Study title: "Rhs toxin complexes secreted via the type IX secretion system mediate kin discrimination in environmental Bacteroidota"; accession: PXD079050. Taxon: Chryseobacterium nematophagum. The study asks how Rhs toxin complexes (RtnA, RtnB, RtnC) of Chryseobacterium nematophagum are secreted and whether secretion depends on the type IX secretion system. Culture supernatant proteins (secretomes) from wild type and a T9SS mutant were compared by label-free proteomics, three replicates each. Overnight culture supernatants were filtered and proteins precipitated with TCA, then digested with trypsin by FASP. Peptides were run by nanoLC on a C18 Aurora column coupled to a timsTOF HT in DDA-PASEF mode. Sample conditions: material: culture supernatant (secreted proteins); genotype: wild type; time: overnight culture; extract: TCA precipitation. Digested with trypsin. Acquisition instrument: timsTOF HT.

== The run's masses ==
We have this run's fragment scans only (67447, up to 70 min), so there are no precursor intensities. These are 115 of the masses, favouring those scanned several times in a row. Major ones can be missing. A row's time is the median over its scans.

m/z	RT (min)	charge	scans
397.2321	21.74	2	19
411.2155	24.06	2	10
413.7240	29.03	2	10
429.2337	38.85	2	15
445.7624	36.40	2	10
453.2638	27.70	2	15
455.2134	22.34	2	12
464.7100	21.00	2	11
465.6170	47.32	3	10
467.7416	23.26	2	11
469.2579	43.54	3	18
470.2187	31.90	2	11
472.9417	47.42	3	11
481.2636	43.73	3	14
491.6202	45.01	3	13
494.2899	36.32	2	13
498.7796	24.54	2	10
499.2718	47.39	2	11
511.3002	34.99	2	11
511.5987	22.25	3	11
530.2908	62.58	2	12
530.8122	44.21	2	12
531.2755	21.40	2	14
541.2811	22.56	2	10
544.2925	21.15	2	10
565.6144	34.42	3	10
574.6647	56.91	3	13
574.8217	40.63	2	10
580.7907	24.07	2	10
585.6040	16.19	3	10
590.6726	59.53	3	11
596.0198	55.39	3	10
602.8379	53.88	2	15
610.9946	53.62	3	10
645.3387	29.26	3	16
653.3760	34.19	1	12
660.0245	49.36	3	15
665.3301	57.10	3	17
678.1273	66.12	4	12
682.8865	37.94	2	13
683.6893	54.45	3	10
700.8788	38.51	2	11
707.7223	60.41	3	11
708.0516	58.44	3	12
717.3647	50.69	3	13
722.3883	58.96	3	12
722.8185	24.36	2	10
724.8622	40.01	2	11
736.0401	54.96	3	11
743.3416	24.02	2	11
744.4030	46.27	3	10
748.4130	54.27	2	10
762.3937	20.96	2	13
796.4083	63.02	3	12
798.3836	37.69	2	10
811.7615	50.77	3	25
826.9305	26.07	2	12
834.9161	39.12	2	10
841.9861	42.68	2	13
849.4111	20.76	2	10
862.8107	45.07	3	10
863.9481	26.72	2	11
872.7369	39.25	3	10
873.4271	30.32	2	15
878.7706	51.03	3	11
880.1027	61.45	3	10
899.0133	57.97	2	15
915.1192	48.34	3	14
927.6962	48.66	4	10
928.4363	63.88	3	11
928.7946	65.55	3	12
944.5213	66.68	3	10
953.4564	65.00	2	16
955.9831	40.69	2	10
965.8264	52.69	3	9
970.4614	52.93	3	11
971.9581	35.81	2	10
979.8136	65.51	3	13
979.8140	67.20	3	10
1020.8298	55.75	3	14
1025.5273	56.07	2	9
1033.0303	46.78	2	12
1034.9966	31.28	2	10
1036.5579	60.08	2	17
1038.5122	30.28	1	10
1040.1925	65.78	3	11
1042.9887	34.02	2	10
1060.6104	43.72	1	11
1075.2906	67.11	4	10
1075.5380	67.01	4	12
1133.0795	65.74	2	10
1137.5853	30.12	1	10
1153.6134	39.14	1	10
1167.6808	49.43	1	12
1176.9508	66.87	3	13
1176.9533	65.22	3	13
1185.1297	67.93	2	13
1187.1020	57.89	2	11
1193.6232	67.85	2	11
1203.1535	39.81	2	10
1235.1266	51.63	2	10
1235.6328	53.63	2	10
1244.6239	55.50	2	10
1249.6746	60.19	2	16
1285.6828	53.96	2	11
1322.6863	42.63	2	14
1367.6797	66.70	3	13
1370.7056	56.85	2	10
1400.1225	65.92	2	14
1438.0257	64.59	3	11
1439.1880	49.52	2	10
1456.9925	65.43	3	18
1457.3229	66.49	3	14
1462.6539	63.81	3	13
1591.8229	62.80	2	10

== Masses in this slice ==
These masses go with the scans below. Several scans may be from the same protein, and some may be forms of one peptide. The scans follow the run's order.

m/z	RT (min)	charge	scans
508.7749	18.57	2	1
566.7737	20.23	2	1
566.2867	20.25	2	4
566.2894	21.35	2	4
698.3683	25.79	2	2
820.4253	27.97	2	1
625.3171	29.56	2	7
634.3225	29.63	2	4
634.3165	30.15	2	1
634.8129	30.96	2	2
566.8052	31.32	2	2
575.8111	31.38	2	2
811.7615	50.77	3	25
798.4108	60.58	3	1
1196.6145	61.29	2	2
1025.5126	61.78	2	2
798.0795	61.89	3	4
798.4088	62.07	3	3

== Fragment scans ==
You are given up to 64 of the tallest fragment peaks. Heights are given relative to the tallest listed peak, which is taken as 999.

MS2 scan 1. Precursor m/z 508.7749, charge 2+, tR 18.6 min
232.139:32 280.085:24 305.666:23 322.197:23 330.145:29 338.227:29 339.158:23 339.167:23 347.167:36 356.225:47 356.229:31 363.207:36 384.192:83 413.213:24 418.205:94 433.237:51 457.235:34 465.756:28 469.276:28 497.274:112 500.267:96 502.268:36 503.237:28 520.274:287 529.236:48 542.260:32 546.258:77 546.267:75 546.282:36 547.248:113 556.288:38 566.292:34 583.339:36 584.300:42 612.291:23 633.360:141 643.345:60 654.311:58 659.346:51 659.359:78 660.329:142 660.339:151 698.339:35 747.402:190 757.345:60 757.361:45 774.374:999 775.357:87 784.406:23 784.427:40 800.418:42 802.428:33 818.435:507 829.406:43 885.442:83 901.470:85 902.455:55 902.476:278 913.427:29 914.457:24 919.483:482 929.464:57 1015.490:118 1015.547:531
Peptide matches: {"PTANISASQK": "99%"}
Protein: Thiol-activated cytolysin (D1632_04110, A0A3M7LGC3)
Peak annotations: 818.435: y8, 919.483: y9, 520.274: y5, 747.402: y7, 633.360: y6, 497.274: b5, 500.267: prec-NH3++, 901.470: y9-H2O, 384.192: b4, 902.455: y9-NH3, 433.237: y4, 800.418: y8-H2O, 584.300: b6, 502.268: y5-H2O, 566.292: b6-H2O, 503.237: y5-NH3, 469.276: a5

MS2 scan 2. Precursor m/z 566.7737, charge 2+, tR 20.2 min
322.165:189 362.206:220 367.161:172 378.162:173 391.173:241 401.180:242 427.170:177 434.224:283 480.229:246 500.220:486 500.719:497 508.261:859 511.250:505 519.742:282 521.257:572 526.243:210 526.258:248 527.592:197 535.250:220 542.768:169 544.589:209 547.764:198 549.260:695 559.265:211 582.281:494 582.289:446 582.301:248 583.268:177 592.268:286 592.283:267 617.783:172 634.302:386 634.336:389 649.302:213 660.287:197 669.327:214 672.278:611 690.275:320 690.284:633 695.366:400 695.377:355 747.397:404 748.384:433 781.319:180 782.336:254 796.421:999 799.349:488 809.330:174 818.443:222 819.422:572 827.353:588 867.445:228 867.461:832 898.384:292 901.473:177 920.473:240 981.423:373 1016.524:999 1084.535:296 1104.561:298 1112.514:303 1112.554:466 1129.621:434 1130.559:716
Peptide matches: {"N(deam)PTANISASQ(deam)K": "80%", "NPTANISASQ(deam)K via the M+1 peak": "5%"}
Either deamidation, or the instrument picked a heavier isotope.
Protein: Thiol-activated cytolysin (D1632_04110, A0A3M7LGC3)
Peak annotations, taking the likeliest candidate: 521.257: y5, 819.422: y8, 748.384: y7, 634.336: y6, 434.224: y4, 920.473: y9, 367.161: b4-H2O

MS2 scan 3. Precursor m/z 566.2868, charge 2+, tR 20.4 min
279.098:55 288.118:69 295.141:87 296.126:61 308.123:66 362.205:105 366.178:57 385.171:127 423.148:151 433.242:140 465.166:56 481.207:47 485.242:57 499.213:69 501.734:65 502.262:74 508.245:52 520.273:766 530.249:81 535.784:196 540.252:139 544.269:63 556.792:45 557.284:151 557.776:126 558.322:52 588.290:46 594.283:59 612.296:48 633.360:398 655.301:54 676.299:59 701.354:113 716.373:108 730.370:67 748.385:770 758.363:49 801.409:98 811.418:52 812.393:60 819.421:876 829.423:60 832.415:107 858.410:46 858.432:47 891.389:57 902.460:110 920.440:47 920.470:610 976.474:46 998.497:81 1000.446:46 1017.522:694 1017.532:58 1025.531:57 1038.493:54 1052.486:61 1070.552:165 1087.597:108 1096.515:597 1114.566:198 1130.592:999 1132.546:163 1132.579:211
Against scan 1, this peptide measures about 115.02 Da heavier. Shared peaks include scan 1's y4, y5 and y6. Shifted by that mass: that scan's b4 to 499.213 (b5 here), b5 to 612.296 (b6 here).
Peptide matches: {"NPTAN(deam)ISASQK": "99%"}
Protein: Thiol-activated cytolysin (D1632_04110, A0A3M7LGC3)
Peak annotations: 819.421: y8, 748.385: y7, 520.273: y5, 1017.522: y10, 920.470: y9, 633.360: y6, 557.284: prec-H2O++, 433.242: y4, 385.171: internal PTAN(deam), 557.776: prec-NH3++, 902.460: y9-H2O, 362.205: y3, 801.409: y8-H2O, 295.141: b3-H2O, 502.262: y5-H2O, 288.118: internal TAN(deam), 499.213: b5, 730.370: y7-H2O, 296.126: b3-NH3, 594.283: b6-H2O, 366.178: b4-H2O, 612.296: b6, 481.207: b5-H2O

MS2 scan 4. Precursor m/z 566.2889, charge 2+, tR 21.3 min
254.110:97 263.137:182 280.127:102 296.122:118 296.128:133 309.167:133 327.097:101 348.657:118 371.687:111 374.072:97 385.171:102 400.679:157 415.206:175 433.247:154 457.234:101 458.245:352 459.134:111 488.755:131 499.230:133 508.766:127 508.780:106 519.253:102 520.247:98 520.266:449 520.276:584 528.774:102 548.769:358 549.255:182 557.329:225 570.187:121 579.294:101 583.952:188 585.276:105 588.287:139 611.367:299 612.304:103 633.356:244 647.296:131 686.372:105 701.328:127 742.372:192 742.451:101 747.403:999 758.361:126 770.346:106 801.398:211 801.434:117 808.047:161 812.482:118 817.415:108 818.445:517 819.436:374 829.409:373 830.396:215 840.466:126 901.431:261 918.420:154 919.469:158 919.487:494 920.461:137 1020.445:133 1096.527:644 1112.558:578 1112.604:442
The same precursor as scan 3. A modification may sit on another residue here, which would move the fragments between the two sites. Recurring here: scan 3's b6, y4, y5 and y6.
Peptide matches: {"N(deam)PTANISASQK": "98%"}
Protein: Thiol-activated cytolysin (D1632_04110, A0A3M7LGC3)
Peak annotations: 747.403: y7, 520.276: y5, 818.445: y8, 919.487: y9, 633.356: y6, 801.398: y8-NH3, 433.247: y4, 508.766: y10++, 296.122: b3-H2O, 612.304: b6, 385.171: b4

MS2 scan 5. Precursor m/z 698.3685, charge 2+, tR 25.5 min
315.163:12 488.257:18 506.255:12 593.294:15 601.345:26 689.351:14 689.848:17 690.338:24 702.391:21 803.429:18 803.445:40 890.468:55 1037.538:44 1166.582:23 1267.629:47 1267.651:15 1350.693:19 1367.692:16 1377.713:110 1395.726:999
Peptide matches: {"KTEFSTTLQNAR": "99%"}
Protein: Thiol-activated cytolysin (D1632_04110, A0A3M7LGC3)
Peak annotations: 1395.726: prec, 890.468: y8, 1267.629: y11, 1037.538: y9, 803.445: y7, 601.345: y5, 1166.582: y10, 702.391: y6, 488.257: y4, 689.848: prec-NH3++, 593.294: b5, 506.255: b4

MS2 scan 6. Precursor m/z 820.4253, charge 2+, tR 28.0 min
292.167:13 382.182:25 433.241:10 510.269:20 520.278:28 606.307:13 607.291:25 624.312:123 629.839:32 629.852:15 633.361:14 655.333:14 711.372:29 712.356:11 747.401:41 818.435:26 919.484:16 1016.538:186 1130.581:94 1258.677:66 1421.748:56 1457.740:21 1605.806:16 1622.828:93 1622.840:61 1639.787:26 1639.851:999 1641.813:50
Against scan 1, the neutral mass is about 623.30 Da heavier. Recurring here: scan 1's y4, y5, y6, y7, y8 and y9.
Peptide matches: {"FAYKNPTANISASQK": "99%"}
Protein: Thiol-activated cytolysin (D1632_04110, A0A3M7LGC3)
Peak annotations: 1639.851: prec, 1016.538: y10, 624.312: b5, 1130.581: y11, 1258.677: y12, 1421.748: y13, 747.401: y7, 629.839: y12++, 711.372: y13++, 520.278: y5, 818.435: y8, 607.291: b5-NH3, 382.182: b3, 510.269: b4, 919.484: y9, 633.361: y6, 606.307: b5-H2O, 433.241: y4

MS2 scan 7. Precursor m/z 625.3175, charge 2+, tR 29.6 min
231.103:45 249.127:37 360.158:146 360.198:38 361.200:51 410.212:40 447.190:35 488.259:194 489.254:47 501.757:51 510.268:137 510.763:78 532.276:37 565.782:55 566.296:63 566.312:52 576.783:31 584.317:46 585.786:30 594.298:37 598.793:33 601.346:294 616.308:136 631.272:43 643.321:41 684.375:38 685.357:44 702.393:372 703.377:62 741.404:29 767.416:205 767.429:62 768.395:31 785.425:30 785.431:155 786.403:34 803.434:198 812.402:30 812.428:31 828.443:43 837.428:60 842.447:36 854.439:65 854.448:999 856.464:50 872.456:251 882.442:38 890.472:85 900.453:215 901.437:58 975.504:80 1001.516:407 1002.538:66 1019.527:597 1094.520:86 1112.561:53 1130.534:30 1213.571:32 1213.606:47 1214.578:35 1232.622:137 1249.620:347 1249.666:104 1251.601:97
Compared with scan 5, the neutral mass is about 146.10 Da lighter. Recurring here: that scan's y4, y5, y6 and y7. Moved by the same mass: scan 5's b5 to 447.190 (b4 here).
Peptide matches: {"TEFS(-h2o)TTLQNAR": "75%", "TEFST(-h2o)TLQNAR": "5%"}
The fragments leave the site open.
Protein: Thiol-activated cytolysin (D1632_04110, A0A3M7LGC3)
Peak annotations, taking the likeliest candidate: 854.448: y8-H2O, 1019.527: y9, 1001.516: y9-H2O, 702.393: y6, 1249.620: prec, 601.346: y5, 872.456: y8, 803.434: y7, 488.259: y4, 360.158: b3-H2O, 510.268: y9++, 616.308: prec-H2O++, 565.782: y10-H2O++, 501.757: y9-NH3++, 584.317: y5-NH3, 685.357: y6-NH3, 631.272: b6-H2O, 360.198: y3, 684.375: y6-H2O, 447.190: b4, 786.403: y7-NH3, 785.425: y7-H2O

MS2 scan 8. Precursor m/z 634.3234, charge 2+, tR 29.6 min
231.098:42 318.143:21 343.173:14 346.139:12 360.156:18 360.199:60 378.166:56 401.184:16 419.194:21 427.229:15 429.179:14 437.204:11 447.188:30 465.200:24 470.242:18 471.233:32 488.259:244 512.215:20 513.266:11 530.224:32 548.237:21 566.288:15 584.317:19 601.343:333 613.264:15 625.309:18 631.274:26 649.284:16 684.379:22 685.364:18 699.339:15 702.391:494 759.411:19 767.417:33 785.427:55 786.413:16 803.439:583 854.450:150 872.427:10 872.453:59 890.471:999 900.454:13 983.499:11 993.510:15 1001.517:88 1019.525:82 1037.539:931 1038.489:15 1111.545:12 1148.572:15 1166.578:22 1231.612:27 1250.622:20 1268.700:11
Against scan 5, this peptide measures about 128.09 Da lighter. Shared peaks include scan 5's y4, y5, y6, y7, y8, y9 and y10. Moved by the same mass: scan 5's b4 to 378.166 (b3 here), b5 to 465.200 (b4 here).
Peptide matches: {"TEFSTTLQNAR": "99%"}
Protein: Thiol-activated cytolysin (D1632_04110, A0A3M7LGC3)
Peak annotations: 890.471: y8, 1037.539: y9, 803.439: y7, 702.391: y6, 601.343: y5, 488.259: y4, 1019.525: y9-H2O, 360.199: y3, 872.453: y8-H2O, 378.166: b3, 785.427: y7-H2O, 231.098: b2, 471.233: y4-NH3, 447.188: b4-H2O, 465.200: b4, 1166.578: y10, 684.379: y6-H2O, 548.237: b5-H2O, 584.317: y5-NH3, 625.309: prec-H2O++, 685.364: y6-NH3, 360.156: b3-H2O, 786.413: y7-NH3, 649.284: b6-H2O, 1148.572: y10-H2O, 427.229: internal LQNA, 343.173: y3-NH3, 437.204: a4

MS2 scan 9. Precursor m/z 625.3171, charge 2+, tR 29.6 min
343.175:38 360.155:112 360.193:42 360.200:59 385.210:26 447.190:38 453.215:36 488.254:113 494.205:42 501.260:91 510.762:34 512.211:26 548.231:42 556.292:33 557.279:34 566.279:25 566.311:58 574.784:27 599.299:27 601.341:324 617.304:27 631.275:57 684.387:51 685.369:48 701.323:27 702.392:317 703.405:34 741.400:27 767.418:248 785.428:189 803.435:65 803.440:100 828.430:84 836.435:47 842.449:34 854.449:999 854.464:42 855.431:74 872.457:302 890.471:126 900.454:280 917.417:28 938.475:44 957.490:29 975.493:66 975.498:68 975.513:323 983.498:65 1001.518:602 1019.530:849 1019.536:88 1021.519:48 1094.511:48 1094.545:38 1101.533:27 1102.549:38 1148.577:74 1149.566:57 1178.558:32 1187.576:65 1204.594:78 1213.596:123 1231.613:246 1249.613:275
Compared with scan 8, this peptide measures about 18.01 Da lighter. Shared peaks include that scan's y3, y4, y5 and y6. Moved by the same mass: that scan's y7 to 785.428, y8 to 872.457, y9 to 1019.530, y10 to 1148.577.
Peptide matches: {"TEFST(-h2o)TLQNAR": "65%", "TEFS(-h2o)TTLQNAR": "15%", "TEFSTT(-h2o)LQNAR": "5%"}
The fragments leave the site open.
Protein: Thiol-activated cytolysin (D1632_04110, A0A3M7LGC3)
Peak annotations, taking the likeliest candidate: 854.449: y8-H2O, 1019.530: y9, 1001.518: y9-H2O, 601.341: y5, 702.392: y6, 872.457: y8, 1249.613: prec, 767.418: y7-H2O, 785.428: y7, 488.254: y4, 360.155: b3-H2O, 501.260: y9-H2O++, 855.431: y8-NH3, 1148.577: y10, 360.200: y3, 631.275: b6-H2O, 684.387: y6-H2O, 685.369: y6-NH3, 548.231: b5, 343.175: y3-NH3, 447.190: b4-H2O, 574.784: y10++, 385.210: internal ST(-h2o)TL, 566.279: y10-NH3++

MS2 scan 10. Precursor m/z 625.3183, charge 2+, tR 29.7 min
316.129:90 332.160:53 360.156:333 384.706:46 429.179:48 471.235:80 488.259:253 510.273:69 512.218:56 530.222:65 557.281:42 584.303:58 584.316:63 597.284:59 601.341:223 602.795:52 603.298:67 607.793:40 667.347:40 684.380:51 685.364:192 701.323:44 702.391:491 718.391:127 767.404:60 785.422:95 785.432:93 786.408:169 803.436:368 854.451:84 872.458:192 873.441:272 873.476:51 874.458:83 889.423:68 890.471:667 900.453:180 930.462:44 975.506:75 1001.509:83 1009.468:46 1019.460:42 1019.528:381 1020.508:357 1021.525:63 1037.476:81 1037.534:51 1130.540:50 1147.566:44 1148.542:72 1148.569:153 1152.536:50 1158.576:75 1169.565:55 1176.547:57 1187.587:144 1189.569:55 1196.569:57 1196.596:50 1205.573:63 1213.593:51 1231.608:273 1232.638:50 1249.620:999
Peptide matches: {"TE(-h2o)FSTTLQNAR": "30%", "T(-h2o)EFSTTLQNAR": "25%", "TEFS(-h2o)TTLQNAR": "25%"}
The fragments leave the site open.
Protein: Thiol-activated cytolysin (D1632_04110, A0A3M7LGC3), if the peptide is right
Peak annotations, taking the likeliest candidate: 1249.620: prec, 890.471: y8, 702.391: y6, 1019.528: y9-H2O, 803.436: y7, 1020.508: y9-NH3, 360.156: b3, 873.441: y8-NH3, 488.259: y4, 601.341: y5, 872.458: y8-H2O, 685.364: y6-NH3, 786.408: y7-NH3, 1148.569: y10, 785.422: y7-H2O, 471.235: y4-NH3, 510.273: y9-H2O++, 530.222: b5-H2O, 584.316: y5-NH3, 332.160: a3, 684.380: y6-H2O, 1037.534: y9, 429.179: b4-H2O

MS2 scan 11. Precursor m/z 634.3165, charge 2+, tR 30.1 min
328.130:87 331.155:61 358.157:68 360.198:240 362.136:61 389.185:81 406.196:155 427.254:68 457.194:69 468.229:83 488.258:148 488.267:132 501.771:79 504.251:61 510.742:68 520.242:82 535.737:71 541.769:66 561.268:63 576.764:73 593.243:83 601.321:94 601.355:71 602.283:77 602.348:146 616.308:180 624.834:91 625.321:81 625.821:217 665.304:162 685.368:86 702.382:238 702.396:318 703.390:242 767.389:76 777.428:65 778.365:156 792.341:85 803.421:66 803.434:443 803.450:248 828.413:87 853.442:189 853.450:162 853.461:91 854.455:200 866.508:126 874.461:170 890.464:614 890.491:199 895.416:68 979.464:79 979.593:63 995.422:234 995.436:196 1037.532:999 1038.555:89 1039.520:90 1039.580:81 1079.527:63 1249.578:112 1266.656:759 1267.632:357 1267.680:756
Same precursor as scan 8. The peaks in common include scan 8's y3, y4, y6, y7, y8 and y9.
Peptide matches: {"TEFSTTLQNAR": "99%"}
Protein: Thiol-activated cytolysin (D1632_04110, A0A3M7LGC3)
Peak annotations: 1037.532: y9, 890.464: y8, 803.434: y7, 1267.632: prec, 702.396: y6, 360.198: y3, 488.258: y4, 685.368: y6-NH3, 625.321: prec-H2O++

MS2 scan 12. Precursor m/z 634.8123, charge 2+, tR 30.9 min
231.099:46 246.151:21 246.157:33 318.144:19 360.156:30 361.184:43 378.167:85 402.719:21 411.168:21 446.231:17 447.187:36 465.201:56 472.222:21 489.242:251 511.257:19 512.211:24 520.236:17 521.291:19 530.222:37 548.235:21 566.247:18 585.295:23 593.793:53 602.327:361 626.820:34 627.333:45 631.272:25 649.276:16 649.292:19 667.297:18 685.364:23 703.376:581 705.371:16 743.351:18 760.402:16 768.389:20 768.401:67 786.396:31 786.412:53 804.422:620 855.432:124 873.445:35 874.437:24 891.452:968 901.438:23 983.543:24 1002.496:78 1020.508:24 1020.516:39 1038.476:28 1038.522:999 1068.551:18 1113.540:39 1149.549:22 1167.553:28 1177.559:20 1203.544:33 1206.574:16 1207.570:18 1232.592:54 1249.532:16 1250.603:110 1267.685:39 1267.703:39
Compared with scan 8, the neutral mass is about 0.98 Da heavier. Shared peaks include that scan's b2, b3 and b4. Shifted by that mass: scan 8's y3 to 361.184, y4 to 489.242, y5 to 602.327, y6 to 703.376, y7 to 804.422.
Peptide matches: {"TEFSTTLQN(deam)AR": "95%"}
Protein: Thiol-activated cytolysin (D1632_04110, A0A3M7LGC3)
Peak annotations: 1038.522: y9, 891.452: y8, 804.422: y7, 703.376: y6, 602.327: y5, 489.242: y4, 378.167: b3, 465.201: b4, 786.412: y7-H2O, 231.099: b2, 361.184: y3, 447.187: b4-H2O, 873.445: y8-H2O, 246.157: y2, 360.156: b3-H2O, 874.437: y8-NH3, 1020.508: y9-H2O, 685.364: y6-H2O, 585.295: y5-NH3, 1149.549: y10-H2O, 402.719: y7++, 548.235: b5-H2O, 511.257: y9-NH3++, 566.247: b5, 667.297: b6, 446.231: y8++

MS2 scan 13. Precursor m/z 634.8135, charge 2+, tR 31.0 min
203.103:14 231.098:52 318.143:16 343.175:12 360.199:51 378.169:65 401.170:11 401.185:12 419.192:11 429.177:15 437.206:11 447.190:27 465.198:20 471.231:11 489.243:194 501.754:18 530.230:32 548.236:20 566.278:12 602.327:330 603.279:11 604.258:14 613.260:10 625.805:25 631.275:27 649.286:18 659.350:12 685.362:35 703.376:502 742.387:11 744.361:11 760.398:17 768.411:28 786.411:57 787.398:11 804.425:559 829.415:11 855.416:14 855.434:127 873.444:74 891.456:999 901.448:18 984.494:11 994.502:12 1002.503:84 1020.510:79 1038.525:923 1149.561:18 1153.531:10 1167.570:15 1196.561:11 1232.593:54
Same precursor as scan 12 and at about the same time. A modification may sit on another residue here, which would move the fragments between the two sites. Shared peaks include scan 12's b3, b4, y4, y5, y6, y7, y8 and y9.
Peptide matches: {"TEFSTTLQ(deam)NAR": "99%"}
Protein: Thiol-activated cytolysin (D1632_04110, A0A3M7LGC3)
Peak annotations: 891.456: y8, 1038.525: y9, 804.425: y7, 703.376: y6, 602.327: y5, 489.243: y4, 1020.510: y9-H2O, 873.444: y8-H2O, 378.169: b3, 786.411: y7-H2O, 231.098: b2, 360.199: y3, 685.362: y6-H2O, 447.190: b4-H2O, 625.805: prec-H2O++, 548.236: b5-H2O, 465.198: b4, 649.286: b6-H2O, 1149.561: y10-H2O, 1167.570: y10, 203.103: a2, 343.175: y3-NH3, 437.206: a4, 471.231: y4-H2O, 787.398: y7-NH3

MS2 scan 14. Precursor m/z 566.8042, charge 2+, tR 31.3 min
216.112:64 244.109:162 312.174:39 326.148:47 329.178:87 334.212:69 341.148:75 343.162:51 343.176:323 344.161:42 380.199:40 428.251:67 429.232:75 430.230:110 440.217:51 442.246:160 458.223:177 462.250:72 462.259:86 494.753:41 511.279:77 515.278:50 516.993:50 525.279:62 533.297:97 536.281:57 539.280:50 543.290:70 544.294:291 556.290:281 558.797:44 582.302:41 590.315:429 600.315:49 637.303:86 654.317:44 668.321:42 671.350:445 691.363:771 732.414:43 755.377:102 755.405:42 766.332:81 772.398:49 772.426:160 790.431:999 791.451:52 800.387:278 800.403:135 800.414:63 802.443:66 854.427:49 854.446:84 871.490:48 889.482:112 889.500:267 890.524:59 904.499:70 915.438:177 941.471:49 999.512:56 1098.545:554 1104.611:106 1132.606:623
Peptide matches: no reliable match

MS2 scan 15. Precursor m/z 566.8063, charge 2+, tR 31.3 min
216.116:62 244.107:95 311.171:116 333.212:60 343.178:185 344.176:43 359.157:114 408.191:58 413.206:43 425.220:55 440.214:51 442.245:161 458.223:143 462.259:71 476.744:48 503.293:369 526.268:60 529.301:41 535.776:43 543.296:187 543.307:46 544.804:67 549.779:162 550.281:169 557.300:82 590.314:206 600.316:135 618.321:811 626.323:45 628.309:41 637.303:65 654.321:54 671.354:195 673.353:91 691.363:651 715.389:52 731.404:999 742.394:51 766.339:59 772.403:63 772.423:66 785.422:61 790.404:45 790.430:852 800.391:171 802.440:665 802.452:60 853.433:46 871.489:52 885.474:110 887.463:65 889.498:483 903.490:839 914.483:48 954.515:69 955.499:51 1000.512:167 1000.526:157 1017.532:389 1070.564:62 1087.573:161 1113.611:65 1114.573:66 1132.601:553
Peptide matches: none found

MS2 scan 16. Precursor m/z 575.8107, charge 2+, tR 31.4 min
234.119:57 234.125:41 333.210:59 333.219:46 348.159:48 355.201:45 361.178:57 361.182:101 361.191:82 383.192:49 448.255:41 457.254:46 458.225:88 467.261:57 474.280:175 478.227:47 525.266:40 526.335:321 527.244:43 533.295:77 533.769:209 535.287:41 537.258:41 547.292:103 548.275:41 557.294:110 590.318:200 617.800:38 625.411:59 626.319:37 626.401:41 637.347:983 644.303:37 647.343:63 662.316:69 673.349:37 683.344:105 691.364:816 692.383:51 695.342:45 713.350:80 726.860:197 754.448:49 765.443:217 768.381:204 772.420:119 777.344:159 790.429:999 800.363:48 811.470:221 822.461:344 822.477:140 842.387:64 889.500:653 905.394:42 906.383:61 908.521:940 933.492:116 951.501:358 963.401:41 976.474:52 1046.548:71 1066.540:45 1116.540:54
Peptide matches: {"NFVVTGAEVSK": "99%"}
Protein: Thiol-activated cytolysin (D1632_04110, A0A3M7LGC3)
Peak annotations: 790.429: y8, 691.364: y7, 889.500: y9, 590.318: y6, 772.420: y8-H2O, 361.191: b3, 533.295: y5, 333.210: y3, 234.125: a2, 673.349: y7-H2O

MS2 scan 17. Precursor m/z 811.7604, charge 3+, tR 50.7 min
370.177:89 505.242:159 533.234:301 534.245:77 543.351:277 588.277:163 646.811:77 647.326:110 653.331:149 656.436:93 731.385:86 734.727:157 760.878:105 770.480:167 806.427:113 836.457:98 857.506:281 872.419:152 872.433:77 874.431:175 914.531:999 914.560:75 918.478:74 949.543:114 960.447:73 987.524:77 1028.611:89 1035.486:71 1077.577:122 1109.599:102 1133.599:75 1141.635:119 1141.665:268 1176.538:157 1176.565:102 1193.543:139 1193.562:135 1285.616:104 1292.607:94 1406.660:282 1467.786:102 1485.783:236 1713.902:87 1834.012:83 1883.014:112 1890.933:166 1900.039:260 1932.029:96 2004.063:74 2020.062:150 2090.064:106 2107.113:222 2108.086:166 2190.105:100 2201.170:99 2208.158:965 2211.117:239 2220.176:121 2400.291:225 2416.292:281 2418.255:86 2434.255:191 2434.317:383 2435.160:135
Peptide matches: {"TNPGYPIEYSAVNIGSNLPVTVK": "99%"}
Protein: Thiol-activated cytolysin (D1632_04110, A0A3M7LGC3)
Peak annotations: 914.531: y9, 533.234: b5, 1406.660: b13, 857.506: y8, 543.351: y5, 1141.665: y11, 770.480: y7, 1890.933: b18, 505.242: a5, 1176.538: b11-NH3, 872.419: b8, 1193.543: b11, 1883.014: y18-H2O, 1109.599: y21++, 2201.170: y21-NH3, 1292.607: b12, 656.436: y6, 370.177: b4, 1035.486: b9

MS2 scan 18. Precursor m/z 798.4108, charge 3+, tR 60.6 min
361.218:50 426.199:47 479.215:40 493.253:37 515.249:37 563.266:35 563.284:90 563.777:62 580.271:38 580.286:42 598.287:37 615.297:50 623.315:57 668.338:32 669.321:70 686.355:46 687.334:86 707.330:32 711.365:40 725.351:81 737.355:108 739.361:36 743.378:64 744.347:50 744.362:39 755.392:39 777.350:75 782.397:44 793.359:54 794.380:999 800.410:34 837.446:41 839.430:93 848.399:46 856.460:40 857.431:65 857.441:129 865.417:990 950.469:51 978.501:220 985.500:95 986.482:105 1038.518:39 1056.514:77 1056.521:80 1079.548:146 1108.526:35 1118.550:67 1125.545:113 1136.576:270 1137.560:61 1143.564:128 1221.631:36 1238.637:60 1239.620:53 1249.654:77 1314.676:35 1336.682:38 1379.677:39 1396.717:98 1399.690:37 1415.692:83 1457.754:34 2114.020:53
Peptide matches: {"QLGGSATAGLEASLGTLAGNFDSVR via the M+1 peak": "90%"}
Protein: Thiol-activated cytolysin (D1632_04110, A0A3M7LGC3)
Peak annotations: 794.380: y7, 865.417: y8, 1136.576: y11, 978.501: y9, 1079.548: y10, 1143.564: b13, 1125.545: b13-H2O, 737.355: y6, 1396.717: b16-H2O, 985.500: b11, 839.430: b10-NH3, 725.351: b9-H2O, 1056.521: b12, 1249.654: y12, 777.350: y7-NH3, 669.321: b8-NH3, 1118.550: y11-H2O, 743.378: b9, 1238.637: b14-H2O, 623.315: y5, 1239.620: b14-NH3, 361.218: y3, 426.199: b5-NH3, 686.355: b8, 848.399: y8-NH3, 856.460: b10, 755.392: y24+++, 1038.518: b12-H2O, 1336.682: y13, 598.287: b7-NH3, 668.338: b8-H2O

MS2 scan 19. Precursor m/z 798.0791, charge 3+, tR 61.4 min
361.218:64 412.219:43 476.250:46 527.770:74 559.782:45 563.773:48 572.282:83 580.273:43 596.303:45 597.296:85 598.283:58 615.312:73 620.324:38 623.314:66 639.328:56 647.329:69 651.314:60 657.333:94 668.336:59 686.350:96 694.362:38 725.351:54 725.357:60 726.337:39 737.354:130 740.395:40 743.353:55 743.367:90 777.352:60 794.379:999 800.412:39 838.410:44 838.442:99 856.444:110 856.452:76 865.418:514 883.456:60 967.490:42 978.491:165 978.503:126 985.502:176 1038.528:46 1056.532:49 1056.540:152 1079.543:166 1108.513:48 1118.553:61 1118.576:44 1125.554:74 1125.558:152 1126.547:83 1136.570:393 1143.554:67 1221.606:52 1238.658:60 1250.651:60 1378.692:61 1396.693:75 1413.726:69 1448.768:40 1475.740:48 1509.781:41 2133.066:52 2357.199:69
Peptide matches: {"QLGGSATAGLEASLGTLAGNFDSVR": "99%"}
Protein: Thiol-activated cytolysin (D1632_04110, A0A3M7LGC3)
Peak annotations: 794.379: y7, 865.418: y8, 1136.570: y11, 985.502: b11, 1079.543: y10, 737.354: y6, 978.503: y9, 838.442: b10-H2O, 686.350: b8, 743.367: b9, 597.296: b7-H2O, 1126.547: b13-NH3, 856.452: b10, 1396.693: b16-H2O, 1125.554: b13-H2O, 615.312: b7, 1143.554: b13, 623.314: y5, 361.218: y3, 1118.553: y11-H2O, 725.357: b9-H2O, 1238.658: b14-H2O, 777.352: y7-NH3, 668.336: b8-H2O, 598.283: b7-NH3, 2133.066: y23-H2O, 1056.532: b12, 476.250: y4, 1038.528: b12-H2O, 559.782: y11-H2O++, 967.490: b11-H2O, 1509.781: b17-H2O, 726.337: b9-NH3

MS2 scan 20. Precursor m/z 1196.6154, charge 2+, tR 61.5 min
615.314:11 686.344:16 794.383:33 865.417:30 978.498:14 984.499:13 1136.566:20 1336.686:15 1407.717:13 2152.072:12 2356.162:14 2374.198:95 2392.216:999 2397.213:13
Same neutral mass as scan 19, in a different charge state and at about the same time. Recurring here: that scan's b7, b8, y7, y8, y9 and y11.
Peptide matches: {"QLGGSATAGLEASLGTLAGNFDSVR": "90%"}
Protein: Thiol-activated cytolysin (D1632_04110, A0A3M7LGC3)
Peak annotations: 2392.216: prec, 794.383: y7, 865.417: y8, 1136.566: y11, 686.344: b8, 1336.686: y13, 978.498: y9, 1407.717: y14, 615.314: b7

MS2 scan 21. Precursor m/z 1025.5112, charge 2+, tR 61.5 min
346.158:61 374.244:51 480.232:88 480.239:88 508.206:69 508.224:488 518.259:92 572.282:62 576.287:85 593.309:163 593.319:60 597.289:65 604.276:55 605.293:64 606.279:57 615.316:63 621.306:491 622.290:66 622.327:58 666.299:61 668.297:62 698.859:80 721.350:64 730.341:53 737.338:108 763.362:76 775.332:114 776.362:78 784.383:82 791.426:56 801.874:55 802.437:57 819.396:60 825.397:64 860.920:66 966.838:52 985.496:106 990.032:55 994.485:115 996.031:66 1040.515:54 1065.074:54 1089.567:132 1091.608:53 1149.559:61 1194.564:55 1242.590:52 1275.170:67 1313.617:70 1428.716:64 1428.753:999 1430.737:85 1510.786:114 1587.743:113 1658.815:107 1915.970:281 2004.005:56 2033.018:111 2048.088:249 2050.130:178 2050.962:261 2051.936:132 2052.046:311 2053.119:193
Peptide matches: {"QLGGSATAGLEASLGTLAGNFD": "60%"}
Protein: Thiol-activated cytolysin (D1632_04110, A0A3M7LGC3), if the peptide is right
Peak annotations: 994.485: y10, 1510.786: b17-NH3, 985.496: b11, 776.362: y8-H2O, 615.316: b7, 1194.564: y12

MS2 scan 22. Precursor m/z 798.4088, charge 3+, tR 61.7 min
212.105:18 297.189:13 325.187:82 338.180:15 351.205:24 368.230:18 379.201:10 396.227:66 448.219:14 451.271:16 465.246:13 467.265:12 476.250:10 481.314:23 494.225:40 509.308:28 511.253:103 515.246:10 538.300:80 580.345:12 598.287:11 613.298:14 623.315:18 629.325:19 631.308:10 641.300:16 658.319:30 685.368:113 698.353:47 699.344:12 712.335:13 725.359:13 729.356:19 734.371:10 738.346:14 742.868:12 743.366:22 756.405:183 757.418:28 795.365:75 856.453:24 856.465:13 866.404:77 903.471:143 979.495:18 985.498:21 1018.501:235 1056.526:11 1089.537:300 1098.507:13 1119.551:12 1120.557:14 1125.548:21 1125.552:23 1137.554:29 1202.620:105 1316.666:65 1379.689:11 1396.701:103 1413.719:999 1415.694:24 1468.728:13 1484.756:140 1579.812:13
Relative to scan 20, the neutral mass is about 0.99 Da heavier. Moved by the same mass: that scan's y7 to 795.365, y8 to 866.404, y9 to 979.495, y11 to 1137.554.
Peptide matches: {"QLGGSATAGLEASLGTLAGN(deam)FDSVR": "90%"}
Protein: Thiol-activated cytolysin (D1632_04110, A0A3M7LGC3)
Peak annotations: 1396.701: b16-H2O, 866.404: y8, 795.365: y7, 1137.554: y11, 856.453: b10, 1125.552: b13-H2O, 743.366: b9, 985.498: b11, 623.315: y5, 979.495: y9, 338.180: b4-H2O, 738.346: y6, 1120.557: y11-H2O iso1, 725.359: b9-H2O, 1119.551: y11-H2O, 598.287: b7-NH3, 1056.526: b12, 476.250: y4

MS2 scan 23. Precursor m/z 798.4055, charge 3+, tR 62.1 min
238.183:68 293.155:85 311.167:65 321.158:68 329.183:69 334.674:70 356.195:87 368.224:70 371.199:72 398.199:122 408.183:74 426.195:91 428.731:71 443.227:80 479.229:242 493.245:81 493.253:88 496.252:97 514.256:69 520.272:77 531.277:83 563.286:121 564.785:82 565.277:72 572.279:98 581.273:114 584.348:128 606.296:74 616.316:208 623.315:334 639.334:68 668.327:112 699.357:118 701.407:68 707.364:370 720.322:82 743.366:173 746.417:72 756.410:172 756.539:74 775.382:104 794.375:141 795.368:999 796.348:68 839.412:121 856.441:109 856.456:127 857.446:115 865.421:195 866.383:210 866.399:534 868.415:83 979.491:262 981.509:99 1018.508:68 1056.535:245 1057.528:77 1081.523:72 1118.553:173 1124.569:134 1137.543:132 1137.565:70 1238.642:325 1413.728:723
The same precursor as scan 22 and at about the same time. Shared peaks include scan 22's b9, b10, b12, y5, y7, y8, y9 and y11.
Peptide matches: {"QLGGSATAGLEASLGTLAGN(deam)FDSVR": "85%"}
Protein: Thiol-activated cytolysin (D1632_04110, A0A3M7LGC3)
Peak annotations: 795.368: y7, 866.399: y8, 623.315: y5, 1238.642: b14-H2O, 979.491: y9, 1056.535: b12, 743.366: b9, 1124.569: y24-NH3++, 1137.543: y11, 856.456: b10, 839.412: b10-NH3, 668.327: b8-H2O, 496.252: b6-H2O, 426.195: b5-NH3, 356.195: b4, 720.322: y6-H2O, 443.227: b5, 606.296: y5-NH3, 329.183: internal ASLG, 514.256: b6

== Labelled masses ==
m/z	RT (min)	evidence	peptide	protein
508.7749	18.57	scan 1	PTANISASQK	Thiol-activated cytolysin (A0A3M7LGC3)
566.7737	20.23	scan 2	N(deam)PTANISASQ(deam)K (uncertain)	Thiol-activated cytolysin (A0A3M7LGC3)
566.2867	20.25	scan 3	NPTAN(deam)ISASQK	Thiol-activated cytolysin (A0A3M7LGC3)
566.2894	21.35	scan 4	N(deam)PTANISASQK	Thiol-activated cytolysin (A0A3M7LGC3)
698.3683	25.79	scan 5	KTEFSTTLQNAR	Thiol-activated cytolysin (A0A3M7LGC3)
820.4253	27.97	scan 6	FAYKNPTANISASQK	Thiol-activated cytolysin (A0A3M7LGC3)
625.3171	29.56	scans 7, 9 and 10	TEFS(-h2o)TTLQNAR (site uncertain)	Thiol-activated cytolysin (A0A3M7LGC3)
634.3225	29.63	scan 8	TEFSTTLQNAR	Thiol-activated cytolysin (A0A3M7LGC3)
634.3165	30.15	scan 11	TEFSTTLQNAR	Thiol-activated cytolysin (A0A3M7LGC3)
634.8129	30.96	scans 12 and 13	TEFSTTLQ(deam)NAR	Thiol-activated cytolysin (A0A3M7LGC3)
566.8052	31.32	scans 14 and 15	unknown	-
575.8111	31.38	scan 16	NFVVTGAEVSK	Thiol-activated cytolysin (A0A3M7LGC3)
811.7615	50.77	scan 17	TNPGYPIEYSAVNIGSNLPVTVK	Thiol-activated cytolysin (A0A3M7LGC3)
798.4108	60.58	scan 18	QLGGSATAGLEASLGTLAGNFDSVR via the M+1 peak	Thiol-activated cytolysin (A0A3M7LGC3)
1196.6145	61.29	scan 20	QLGGSATAGLEASLGTLAGNFDSVR	Thiol-activated cytolysin (A0A3M7LGC3)
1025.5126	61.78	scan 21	QLGGSATAGLEASLGTLAGNFD (uncertain)	Thiol-activated cytolysin (A0A3M7LGC3), if the peptide is right
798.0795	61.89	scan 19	QLGGSATAGLEASLGTLAGNFDSVR	Thiol-activated cytolysin (A0A3M7LGC3)
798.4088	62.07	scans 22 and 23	QLGGSATAGLEASLGTLAGN(deam)FDSVR	Thiol-activated cytolysin (A0A3M7LGC3)

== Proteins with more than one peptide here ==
- Scans 1, 2, 3, 4, 5, 6, 7, 8, 9, 11, 12, 13, 16, 17, 18, 19, 20, 22 and 23: 8 peptides of Thiol-activated cytolysin (D1632_04110, A0A3M7LGC3). These scans cover residues 289-314 and 319-377 of its 535 residues. Scans 10 and 21 may belong here too.